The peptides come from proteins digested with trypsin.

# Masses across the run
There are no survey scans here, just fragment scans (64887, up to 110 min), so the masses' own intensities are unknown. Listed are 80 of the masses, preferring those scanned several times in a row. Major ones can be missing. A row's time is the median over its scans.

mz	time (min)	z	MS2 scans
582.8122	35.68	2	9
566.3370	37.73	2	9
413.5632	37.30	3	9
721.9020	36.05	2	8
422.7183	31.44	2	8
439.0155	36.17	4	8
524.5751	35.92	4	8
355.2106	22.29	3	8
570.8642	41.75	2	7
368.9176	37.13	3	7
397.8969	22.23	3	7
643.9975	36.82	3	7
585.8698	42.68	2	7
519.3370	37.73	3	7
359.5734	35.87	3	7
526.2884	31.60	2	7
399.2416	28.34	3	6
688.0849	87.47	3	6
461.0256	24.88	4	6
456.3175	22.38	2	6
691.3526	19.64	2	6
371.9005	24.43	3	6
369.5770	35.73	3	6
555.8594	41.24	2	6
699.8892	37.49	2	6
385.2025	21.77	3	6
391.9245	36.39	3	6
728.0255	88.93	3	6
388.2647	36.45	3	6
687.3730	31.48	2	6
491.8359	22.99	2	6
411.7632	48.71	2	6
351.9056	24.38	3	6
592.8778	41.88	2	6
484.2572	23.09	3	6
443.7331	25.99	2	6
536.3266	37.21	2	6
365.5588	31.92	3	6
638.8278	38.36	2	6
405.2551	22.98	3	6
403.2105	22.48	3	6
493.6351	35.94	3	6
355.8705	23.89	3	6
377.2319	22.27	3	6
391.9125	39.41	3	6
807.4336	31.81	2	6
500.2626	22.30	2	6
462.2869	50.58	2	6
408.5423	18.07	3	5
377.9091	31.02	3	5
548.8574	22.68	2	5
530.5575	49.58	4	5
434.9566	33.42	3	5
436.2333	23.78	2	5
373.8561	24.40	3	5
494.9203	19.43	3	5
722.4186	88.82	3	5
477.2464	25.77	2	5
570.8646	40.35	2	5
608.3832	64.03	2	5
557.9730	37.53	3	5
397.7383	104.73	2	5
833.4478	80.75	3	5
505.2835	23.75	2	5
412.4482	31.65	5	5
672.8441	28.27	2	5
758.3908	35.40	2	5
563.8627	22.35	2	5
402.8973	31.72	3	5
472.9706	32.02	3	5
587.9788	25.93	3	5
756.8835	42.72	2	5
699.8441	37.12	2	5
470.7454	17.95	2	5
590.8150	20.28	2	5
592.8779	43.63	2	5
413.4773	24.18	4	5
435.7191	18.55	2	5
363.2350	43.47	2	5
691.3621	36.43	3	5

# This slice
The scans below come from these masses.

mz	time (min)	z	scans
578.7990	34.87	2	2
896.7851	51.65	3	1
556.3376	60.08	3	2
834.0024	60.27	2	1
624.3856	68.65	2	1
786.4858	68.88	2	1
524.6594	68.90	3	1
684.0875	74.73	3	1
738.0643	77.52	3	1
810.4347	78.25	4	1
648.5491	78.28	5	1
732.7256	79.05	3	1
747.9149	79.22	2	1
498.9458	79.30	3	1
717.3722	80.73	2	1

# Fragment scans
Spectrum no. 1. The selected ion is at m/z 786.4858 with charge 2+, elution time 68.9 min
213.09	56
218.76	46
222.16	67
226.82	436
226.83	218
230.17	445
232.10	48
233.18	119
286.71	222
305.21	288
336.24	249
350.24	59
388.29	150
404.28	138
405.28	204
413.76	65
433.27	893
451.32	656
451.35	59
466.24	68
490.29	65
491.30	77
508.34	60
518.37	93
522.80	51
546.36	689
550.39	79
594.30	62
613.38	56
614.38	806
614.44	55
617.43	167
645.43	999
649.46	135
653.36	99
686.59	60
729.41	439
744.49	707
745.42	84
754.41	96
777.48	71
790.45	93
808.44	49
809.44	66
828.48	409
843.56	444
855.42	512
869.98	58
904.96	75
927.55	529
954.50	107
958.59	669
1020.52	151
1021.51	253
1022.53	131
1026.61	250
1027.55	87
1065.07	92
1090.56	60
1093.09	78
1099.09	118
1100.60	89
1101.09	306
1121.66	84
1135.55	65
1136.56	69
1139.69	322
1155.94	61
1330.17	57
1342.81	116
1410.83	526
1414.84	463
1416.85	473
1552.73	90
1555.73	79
Top hit: [TMTpro]-QLVVVDYK[TMTpro] (prob. 0.99)
What each peak is:
mz,ion
305.21,tag ion
405.28,a1
433.27,b1
451.32,y1
518.37,a2
546.36,b2
614.38,y2
617.43,a3
645.43,b3
729.41,y3
744.49,b4
777.48,p-H2O(2+)
828.48,y4
843.56,b5
927.55,y5
958.59,b6
1026.61,y6
1121.66,b7
1139.69,y7

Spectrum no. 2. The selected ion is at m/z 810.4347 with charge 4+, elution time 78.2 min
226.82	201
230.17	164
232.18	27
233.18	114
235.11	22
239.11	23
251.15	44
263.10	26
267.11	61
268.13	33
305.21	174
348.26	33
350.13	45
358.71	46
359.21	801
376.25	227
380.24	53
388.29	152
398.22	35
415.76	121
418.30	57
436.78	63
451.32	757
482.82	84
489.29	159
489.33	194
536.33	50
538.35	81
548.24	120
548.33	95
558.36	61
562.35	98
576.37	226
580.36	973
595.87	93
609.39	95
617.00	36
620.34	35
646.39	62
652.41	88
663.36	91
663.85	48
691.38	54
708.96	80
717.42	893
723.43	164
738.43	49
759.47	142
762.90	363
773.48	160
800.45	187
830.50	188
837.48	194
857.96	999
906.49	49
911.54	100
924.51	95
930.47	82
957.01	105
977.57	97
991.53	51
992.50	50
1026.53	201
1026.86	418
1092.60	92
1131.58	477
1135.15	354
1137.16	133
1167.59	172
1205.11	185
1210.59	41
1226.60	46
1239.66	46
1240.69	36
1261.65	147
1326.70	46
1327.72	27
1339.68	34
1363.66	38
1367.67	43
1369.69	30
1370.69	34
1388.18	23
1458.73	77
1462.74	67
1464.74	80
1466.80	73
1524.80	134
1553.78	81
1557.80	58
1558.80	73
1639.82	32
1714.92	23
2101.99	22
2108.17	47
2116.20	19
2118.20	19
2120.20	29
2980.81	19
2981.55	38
Top hit: [TMTpro]-ALSFNSQDK[TMTpro]DPTSFDFLHEK[TMTpro] (prob. 0.99)
What each peak is:
mz,ion
235.11,int SF
239.11,int HE-CO
251.15,int LH
263.10,int FD
267.11,int HE
305.21,tag ion
348.26,a1
350.13,int SFD
359.21,y3(2+)
376.25,b1
398.22,int FLH
415.76,y4(2+)
451.32,y1
489.29,y5(2+)
489.33,b2
548.24,int PTSFD
558.36,b3-H2O
562.35,y2-H2O
576.37,b3
580.36,y2
620.34,y7(2+)
663.36,int DK[TMTpro]D
663.85,y8(2+)
691.38,y12(3+)
717.42,y3
723.43,b4
762.90,y10(2+)
800.45,b9(2+)
830.50,y4
837.48,b5
857.96,b10(2+)
906.49,b11(2+)
924.51,b6
957.01,b12(2+)
977.57,y5
991.53,b13-H2O(2+)
1092.60,y6
1131.58,b15(2+)
1167.59,b8
1205.11,b16(2+)
1239.66,y7
1261.65,b17(2+)
1326.70,y8
1524.80,y10
1639.82,y11
1714.92,b10

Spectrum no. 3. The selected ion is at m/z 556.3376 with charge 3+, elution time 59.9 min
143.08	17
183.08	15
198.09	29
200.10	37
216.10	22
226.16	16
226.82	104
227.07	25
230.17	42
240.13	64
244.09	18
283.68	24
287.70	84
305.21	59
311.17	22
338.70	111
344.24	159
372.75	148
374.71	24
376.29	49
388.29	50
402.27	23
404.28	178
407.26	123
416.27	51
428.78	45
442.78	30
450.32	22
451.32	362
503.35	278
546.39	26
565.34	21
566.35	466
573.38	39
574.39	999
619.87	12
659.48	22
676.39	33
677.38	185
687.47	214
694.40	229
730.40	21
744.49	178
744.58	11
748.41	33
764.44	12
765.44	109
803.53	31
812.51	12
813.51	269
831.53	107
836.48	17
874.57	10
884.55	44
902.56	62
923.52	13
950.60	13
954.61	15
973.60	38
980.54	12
Top hit: [TMTpro]-VVALGSAAQDK[TMTpro] (prob. 0.99)
What each peak is:
mz,ion
143.08,int AA
198.09,int GSA-H2O
200.10,int AQ
216.10,int GSA
226.16,y1(2+)
244.09,int QD
283.68,y2(2+)
305.21,tag ion
338.70,y3-H2O(2+)
374.71,y4-NH3(2+)
376.29,a1
404.28,b1
451.32,y1
503.35,b2
546.39,a3
566.35,y2
574.39,b3
659.48,a4
676.39,y3-H2O
677.38,y3-NH3
687.47,b4
694.40,y3
744.49,b5
748.41,y4-NH3
765.44,y4
803.53,a6
813.51,b6-H2O
831.53,b6
836.48,y5
874.57,a7
884.55,b7-H2O
902.56,b7
923.52,y6
973.60,b8
980.54,y7

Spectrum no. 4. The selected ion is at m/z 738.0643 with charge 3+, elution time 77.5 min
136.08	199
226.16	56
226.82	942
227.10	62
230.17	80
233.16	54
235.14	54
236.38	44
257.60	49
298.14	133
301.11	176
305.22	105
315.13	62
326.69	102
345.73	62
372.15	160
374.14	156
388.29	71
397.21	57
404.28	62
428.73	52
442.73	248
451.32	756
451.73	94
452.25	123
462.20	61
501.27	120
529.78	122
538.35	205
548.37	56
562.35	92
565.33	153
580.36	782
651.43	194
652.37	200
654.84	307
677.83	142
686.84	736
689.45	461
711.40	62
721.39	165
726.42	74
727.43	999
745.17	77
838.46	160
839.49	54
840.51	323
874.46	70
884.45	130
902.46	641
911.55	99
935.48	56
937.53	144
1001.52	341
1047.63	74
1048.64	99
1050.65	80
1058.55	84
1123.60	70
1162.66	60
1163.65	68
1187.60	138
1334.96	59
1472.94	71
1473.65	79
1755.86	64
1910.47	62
Top hit: [TMTpro]-M[Oxidation]ISSYVGENALFEK[TMTpro] (prob. 0.99)
What each peak is:
mz,ion
136.08,Y immonium
226.16,y1(2+)
301.11,int GEN
305.22,tag ion
315.13,int ENA
372.15,int GENA
451.32,y1
452.25,b1
562.35,y2-H2O
565.33,b2
580.36,y2
652.37,b3
721.39,b4-H2O
727.43,y3
838.46,b5-CH4SO
840.51,y4
874.46,a5
884.45,b5-H2O
902.46,b5
911.55,y5
937.53,b6-CH4SO
1001.52,b6
1058.55,b7
1123.60,b8-CH4SO
1187.60,b8

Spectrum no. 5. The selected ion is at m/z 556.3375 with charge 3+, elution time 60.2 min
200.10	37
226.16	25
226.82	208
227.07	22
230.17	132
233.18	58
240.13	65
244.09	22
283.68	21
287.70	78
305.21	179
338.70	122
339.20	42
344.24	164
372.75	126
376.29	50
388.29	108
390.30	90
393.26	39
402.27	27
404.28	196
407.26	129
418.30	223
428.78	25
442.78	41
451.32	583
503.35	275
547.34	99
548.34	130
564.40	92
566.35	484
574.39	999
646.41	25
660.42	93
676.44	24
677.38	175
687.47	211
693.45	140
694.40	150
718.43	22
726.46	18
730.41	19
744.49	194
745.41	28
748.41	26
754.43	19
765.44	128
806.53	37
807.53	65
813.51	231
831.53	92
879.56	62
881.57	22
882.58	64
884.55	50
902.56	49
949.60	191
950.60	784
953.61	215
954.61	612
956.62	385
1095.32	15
The same precursor as scan 3 and at about the same time. The peaks in common include that scan's b6, b7, y1, y1(2+), y2, y2(2+), y3 and y4.
Top hit: [TMTpro]-VVALGSAAQDK[TMTpro] (prob. 0.99)
What each peak is:
mz,ion
200.10,int AQ
226.16,y1(2+)
244.09,int QD
283.68,y2(2+)
305.21,tag ion
338.70,y3-H2O(2+)
339.20,y3-NH3(2+)
376.29,a1
404.28,b1
451.32,y1
503.35,b2
566.35,y2
574.39,b3
677.38,y3-NH3
687.47,b4
694.40,y3
744.49,b5
748.41,y4-NH3
765.44,y4
813.51,b6-H2O
831.53,b6
884.55,b7-H2O
902.56,b7

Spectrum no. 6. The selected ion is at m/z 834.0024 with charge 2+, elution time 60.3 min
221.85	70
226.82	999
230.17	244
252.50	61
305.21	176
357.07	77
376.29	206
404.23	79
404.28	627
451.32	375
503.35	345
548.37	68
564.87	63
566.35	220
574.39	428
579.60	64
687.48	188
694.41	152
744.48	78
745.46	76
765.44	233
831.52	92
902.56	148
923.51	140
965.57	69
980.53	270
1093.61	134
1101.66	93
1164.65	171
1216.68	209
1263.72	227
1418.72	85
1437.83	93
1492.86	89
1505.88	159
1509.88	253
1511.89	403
The same neutral mass as scan 5, in a different charge state and at about the same time. Shared peaks include scan 5's b4, b5, b6, b7, y1, y2, y3 and y4.
Top hit: [TMTpro]-VVALGSAAQDK[TMTpro] (prob. 0.99)
What each peak is:
mz,ion
305.21,tag ion
376.29,a1
404.28,b1
451.32,y1
503.35,b2
566.35,y2
574.39,b3
687.48,b4
694.41,y3
744.48,b5
765.44,y4
831.52,b6
902.56,b7
923.51,y6
980.53,y7
1093.61,y8
1101.66,b9
1164.65,y9
1216.68,b10
1263.72,y10

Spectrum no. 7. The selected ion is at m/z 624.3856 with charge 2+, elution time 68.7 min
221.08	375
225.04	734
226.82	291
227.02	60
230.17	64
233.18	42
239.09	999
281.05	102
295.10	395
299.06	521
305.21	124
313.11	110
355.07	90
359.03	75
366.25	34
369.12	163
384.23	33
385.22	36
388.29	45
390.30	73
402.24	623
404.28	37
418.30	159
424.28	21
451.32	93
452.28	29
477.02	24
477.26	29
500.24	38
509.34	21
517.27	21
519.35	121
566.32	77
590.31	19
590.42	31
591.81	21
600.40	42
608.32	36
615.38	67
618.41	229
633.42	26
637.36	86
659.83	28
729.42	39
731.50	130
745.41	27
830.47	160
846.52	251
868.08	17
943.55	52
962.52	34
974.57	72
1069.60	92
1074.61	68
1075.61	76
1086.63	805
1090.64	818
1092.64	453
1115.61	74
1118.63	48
Top hit: [TMTpro]-LTVLDQVR (prob. 0.99)
What each peak is:
mz,ion
305.21,tag ion
384.23,y3-H2O
385.22,y3-NH3
390.30,a1
402.24,y3
418.30,b1
500.24,y4-NH3
517.27,y4
519.35,b2
590.42,a3
600.40,b3-H2O
615.38,p-H2O(2+)
618.41,b3
729.42,y6
731.50,b4
830.47,y7
846.52,b5
974.57,b6

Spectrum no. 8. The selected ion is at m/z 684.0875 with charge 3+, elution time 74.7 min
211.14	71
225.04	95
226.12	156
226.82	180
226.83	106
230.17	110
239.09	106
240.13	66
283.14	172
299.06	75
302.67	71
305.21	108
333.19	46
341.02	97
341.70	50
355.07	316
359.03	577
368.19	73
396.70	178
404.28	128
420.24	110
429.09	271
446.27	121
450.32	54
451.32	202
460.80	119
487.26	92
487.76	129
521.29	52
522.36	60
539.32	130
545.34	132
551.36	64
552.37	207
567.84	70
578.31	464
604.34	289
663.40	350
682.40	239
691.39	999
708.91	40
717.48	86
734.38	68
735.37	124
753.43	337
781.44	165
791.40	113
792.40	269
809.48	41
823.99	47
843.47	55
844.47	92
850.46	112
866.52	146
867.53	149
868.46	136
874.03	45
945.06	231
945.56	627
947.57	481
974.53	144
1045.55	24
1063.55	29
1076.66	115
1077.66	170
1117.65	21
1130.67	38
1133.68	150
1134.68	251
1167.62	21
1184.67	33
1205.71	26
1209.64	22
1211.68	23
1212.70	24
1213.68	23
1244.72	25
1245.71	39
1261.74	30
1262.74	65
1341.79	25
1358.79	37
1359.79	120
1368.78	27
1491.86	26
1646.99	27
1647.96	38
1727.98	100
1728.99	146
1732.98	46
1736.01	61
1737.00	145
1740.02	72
Top hit: [TMTpro]-VTLVQGIDREIAK[TMTpro] (prob. 0.90)
What each peak is:
mz,ion
305.21,tag ion
404.28,b1
451.32,y1
460.80,y5(2+)
522.36,y2
717.48,b4
823.99,y12(2+)
1130.67,b8
1205.71,y8
1646.99,y12
Apparently also in the isolation window: [TMTpro]-DTGLPQGPLIAHVIASR (3+), giving y3 333.19, y4 446.27, y5 545.34, b3 578.31, y6 682.40, b4 691.39, y7 753.43, y8 866.52, y10 1076.66, y11 1133.68, y12 1261.74, y13 1358.79

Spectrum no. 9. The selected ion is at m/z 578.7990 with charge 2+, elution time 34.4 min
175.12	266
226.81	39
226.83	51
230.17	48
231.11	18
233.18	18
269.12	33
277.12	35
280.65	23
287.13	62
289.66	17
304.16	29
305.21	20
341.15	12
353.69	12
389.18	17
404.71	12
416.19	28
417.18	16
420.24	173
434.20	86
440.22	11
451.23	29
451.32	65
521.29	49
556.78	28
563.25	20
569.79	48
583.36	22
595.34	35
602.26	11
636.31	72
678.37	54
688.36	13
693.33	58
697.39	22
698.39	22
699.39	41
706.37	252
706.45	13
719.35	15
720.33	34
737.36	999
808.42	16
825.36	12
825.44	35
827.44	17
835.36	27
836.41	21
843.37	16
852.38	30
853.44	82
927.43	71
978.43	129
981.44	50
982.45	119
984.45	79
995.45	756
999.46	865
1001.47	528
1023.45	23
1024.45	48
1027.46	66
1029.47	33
Top hit: [TMTpro]-DTGQFER (prob. 0.99)
What each peak is:
mz,ion
175.12,y1
287.13,y2-NH3
304.16,y2
305.21,tag ion
420.24,b1
434.20,y3-NH3
451.23,y3
521.29,b2
569.79,p-H2O(2+)
636.31,y5
678.37,a4
688.36,b4-H2O
706.37,b4
719.35,y6-H2O
720.33,y6-NH3
737.36,y6
825.44,a5
836.41,b5-NH3
853.44,b5

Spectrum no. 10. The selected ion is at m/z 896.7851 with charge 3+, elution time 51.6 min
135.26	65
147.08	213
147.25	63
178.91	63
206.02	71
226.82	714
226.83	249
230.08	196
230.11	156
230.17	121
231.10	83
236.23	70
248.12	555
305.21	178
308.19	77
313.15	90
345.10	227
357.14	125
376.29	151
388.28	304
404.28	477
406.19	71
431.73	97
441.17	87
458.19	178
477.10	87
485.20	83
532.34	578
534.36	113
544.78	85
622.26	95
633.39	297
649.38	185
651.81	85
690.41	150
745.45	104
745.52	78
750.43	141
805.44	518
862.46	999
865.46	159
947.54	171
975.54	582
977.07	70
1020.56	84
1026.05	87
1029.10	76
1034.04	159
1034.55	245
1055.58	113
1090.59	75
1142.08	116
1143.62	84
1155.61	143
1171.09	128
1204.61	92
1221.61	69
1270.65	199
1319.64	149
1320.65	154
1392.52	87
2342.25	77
Top hit: [TMTpro]-VQTGDGINNDVDTK[TMTpro]TDGTTQ with an M+1 precursor (prob. 0.90)
What each peak is:
mz,ion
147.08,y1
230.08,int ND
230.11,y2-H2O
231.10,y2-NH3
248.12,y2
305.21,tag ion
376.29,a1
404.28,b1
406.19,y4
532.34,b2
534.36,int TK[TMTpro]
622.26,y6
633.39,b3
649.38,int DTK[TMTpro]
690.41,b4
750.43,int DTK[TMTpro]T
805.44,b5
862.46,b6
947.54,a7
975.54,b7
1155.61,y8
1270.65,y9

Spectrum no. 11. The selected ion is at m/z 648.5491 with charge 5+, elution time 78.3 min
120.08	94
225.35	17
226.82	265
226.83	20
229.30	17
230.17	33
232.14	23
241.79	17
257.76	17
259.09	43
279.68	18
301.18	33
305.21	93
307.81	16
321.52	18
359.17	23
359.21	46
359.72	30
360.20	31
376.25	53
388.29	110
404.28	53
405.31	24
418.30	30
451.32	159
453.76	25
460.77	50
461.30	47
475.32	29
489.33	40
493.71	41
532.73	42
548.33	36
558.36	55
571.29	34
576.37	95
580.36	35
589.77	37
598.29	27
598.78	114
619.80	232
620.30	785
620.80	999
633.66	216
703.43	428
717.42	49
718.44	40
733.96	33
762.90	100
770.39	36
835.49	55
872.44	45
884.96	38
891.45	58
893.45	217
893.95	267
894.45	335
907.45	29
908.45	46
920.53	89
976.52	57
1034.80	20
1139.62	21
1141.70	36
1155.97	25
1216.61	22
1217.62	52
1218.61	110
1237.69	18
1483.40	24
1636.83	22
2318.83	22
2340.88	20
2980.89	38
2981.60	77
The same neutral mass as scan 2, at another charge and at about the same time. The peaks in common include that scan's b1, b2, b3, y1, y2, y3, y3(2+) and y10(2+).
Top hit: [TMTpro]-ALSFNSQDK[TMTpro]DPTSFDFLHEK[TMTpro] (prob. 0.90)
What each peak is:
mz,ion
120.08,F immonium
305.21,tag ion
359.21,y3(2+)
376.25,b1
451.32,y1
489.33,b2
558.36,b3-H2O
576.37,b3
580.36,y2
717.42,y3
762.90,y10(2+)

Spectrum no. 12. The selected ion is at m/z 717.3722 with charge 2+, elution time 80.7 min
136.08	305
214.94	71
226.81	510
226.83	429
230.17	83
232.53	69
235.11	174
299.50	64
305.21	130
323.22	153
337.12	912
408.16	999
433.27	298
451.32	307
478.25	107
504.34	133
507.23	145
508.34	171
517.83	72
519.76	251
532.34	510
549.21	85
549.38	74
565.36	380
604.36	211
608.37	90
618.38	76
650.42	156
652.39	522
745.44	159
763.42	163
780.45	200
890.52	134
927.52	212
Top hit: [Acetyl]-MYAVFQSGGK[TMTpro] (prob. 0.99)
What each peak is:
mz,ion
136.08,Y immonium
235.11,int YA
305.21,tag ion
337.12,b2
408.16,b3
451.32,y1
507.23,b4
508.34,y2
565.36,y3
652.39,y4
763.42,y5-NH3
780.45,y5
927.52,y6

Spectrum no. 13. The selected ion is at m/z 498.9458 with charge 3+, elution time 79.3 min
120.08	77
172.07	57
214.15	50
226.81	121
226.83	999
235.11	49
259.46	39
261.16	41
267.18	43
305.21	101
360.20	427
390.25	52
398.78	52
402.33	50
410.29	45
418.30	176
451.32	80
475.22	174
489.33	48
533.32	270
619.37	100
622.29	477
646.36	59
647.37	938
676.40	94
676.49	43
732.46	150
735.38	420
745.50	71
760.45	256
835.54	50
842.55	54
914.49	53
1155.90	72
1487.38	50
Top hit: [TMTpro]-LDNILFDQGR (prob. 0.99)
What each peak is:
mz,ion
120.08,F immonium
261.16,int LF
305.21,tag ion
360.20,y3
418.30,b1
475.22,y4
533.32,b2
619.37,a3
622.29,y5
647.37,b3
732.46,a4
735.38,y6
760.45,b4

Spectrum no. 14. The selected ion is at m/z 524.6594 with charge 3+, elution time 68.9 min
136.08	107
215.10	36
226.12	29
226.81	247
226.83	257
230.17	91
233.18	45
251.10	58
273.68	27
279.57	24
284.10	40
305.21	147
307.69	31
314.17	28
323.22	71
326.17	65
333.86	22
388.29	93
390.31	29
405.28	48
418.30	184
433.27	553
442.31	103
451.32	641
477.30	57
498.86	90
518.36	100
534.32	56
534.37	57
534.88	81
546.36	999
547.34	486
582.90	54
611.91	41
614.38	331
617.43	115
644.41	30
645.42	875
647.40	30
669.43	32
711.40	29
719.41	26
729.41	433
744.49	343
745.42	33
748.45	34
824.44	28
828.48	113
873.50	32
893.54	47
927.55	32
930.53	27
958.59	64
The same neutral mass as scan 1, at another charge and at about the same time. Recurring here: scan 1's b3, b4, b6, y1, y2, y3, y4 and y5.
Top hit: [TMTpro]-QLVVVDYK[TMTpro] (prob. 0.99)
What each peak is:
mz,ion
136.08,Y immonium
215.10,int VD
305.21,tag ion
307.69,y2(2+)
314.17,int VVD
405.28,a1
433.27,b1
451.32,y1
518.36,a2
546.36,b2
614.38,y2
617.43,a3
645.42,b3
711.40,y3-H2O
729.41,y3
744.49,b4
828.48,y4
927.55,y5
958.59,b6

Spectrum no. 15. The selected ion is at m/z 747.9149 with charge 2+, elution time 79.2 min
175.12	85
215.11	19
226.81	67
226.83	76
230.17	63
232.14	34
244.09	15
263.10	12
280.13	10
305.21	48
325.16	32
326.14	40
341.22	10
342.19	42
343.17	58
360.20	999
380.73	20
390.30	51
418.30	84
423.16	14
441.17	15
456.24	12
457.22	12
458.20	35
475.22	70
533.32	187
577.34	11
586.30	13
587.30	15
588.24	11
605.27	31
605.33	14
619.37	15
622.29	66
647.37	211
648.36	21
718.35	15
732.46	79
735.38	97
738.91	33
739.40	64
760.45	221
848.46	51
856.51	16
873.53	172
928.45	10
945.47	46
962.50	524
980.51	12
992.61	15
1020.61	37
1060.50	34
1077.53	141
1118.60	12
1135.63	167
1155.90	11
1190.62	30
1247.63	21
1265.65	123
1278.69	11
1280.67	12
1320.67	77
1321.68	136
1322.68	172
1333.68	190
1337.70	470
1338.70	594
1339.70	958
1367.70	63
The same neutral mass as scan 13, in a different charge state and at about the same time. The peaks in common include scan 13's b1, b2, b3, b4, y3, y4, y5 and y6.
Top hit: [TMTpro]-LDNILFDQGR (prob. 0.99)
What each peak is:
mz,ion
175.12,y1
215.11,y2-NH3
232.14,y2
244.09,int DQ
263.10,int FD
305.21,tag ion
341.22,int NIL
342.19,y3-H2O
343.17,y3-NH3
360.20,y3
390.30,a1
418.30,b1
456.24,int DNIL
457.22,y4-H2O
458.20,y4-NH3
475.22,y4
533.32,b2
605.27,y5-NH3
619.37,a3
622.29,y5
647.37,b3
718.35,y6-NH3
732.46,a4
735.38,y6
738.91,p-H2O(2+)
739.40,p-NH3(2+)
760.45,b4
848.46,y7
856.51,b5-NH3
873.53,b5
945.47,y8-NH3
962.50,y8
992.61,a6
1020.61,b6
1060.50,y9-NH3
1077.53,y9
1118.60,b7-NH3
1135.63,b7

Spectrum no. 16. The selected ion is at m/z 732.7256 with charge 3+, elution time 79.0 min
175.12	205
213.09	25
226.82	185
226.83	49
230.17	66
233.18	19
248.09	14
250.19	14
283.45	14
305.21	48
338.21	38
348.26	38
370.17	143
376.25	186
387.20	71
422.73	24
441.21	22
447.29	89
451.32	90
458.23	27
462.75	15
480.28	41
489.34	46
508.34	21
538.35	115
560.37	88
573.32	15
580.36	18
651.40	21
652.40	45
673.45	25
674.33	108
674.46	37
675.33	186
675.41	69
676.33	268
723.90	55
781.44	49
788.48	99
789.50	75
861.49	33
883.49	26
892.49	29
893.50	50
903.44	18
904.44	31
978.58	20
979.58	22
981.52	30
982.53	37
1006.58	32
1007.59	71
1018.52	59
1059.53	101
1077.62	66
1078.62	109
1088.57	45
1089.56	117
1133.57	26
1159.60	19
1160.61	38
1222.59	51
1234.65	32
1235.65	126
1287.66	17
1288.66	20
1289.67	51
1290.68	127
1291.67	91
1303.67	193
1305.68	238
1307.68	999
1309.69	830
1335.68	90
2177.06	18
Top hit: [TMTpro]-ALYEYDYIWHSK[TMTpro] (prob. 0.99)
What each peak is:
mz,ion
305.21,tag ion
338.21,y3(2+)
348.26,a1
376.25,b1
422.73,y4-NH3(2+)
451.32,y1
489.34,b2
538.35,y2
652.40,b3
675.41,y3
781.44,b4
861.49,y4
1059.53,b6
1222.59,b7
1234.65,y7-H2O
1307.68,a8
1335.68,b8

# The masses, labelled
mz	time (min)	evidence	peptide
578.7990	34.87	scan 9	[TMTpro]-DTGQFER
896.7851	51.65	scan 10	[TMTpro]-VQTGDGINNDVDTK[TMTpro]TDGTTQ with an M+1 precursor
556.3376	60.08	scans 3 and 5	[TMTpro]-VVALGSAAQDK[TMTpro]
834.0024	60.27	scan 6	[TMTpro]-VVALGSAAQDK[TMTpro]
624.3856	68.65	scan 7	[TMTpro]-LTVLDQVR
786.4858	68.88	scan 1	[TMTpro]-QLVVVDYK[TMTpro]
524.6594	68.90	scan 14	[TMTpro]-QLVVVDYK[TMTpro]
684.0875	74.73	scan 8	[TMTpro]-VTLVQGIDREIAK[TMTpro]
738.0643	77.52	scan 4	[TMTpro]-M[Oxidation]ISSYVGENALFEK[TMTpro]
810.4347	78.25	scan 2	[TMTpro]-ALSFNSQDK[TMTpro]DPTSFDFLHEK[TMTpro]
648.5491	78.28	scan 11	[TMTpro]-ALSFNSQDK[TMTpro]DPTSFDFLHEK[TMTpro]
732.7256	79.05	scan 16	[TMTpro]-ALYEYDYIWHSK[TMTpro]
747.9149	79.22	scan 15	[TMTpro]-LDNILFDQGR
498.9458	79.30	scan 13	[TMTpro]-LDNILFDQGR
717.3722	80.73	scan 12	[Acetyl]-MYAVFQSGGK[TMTpro]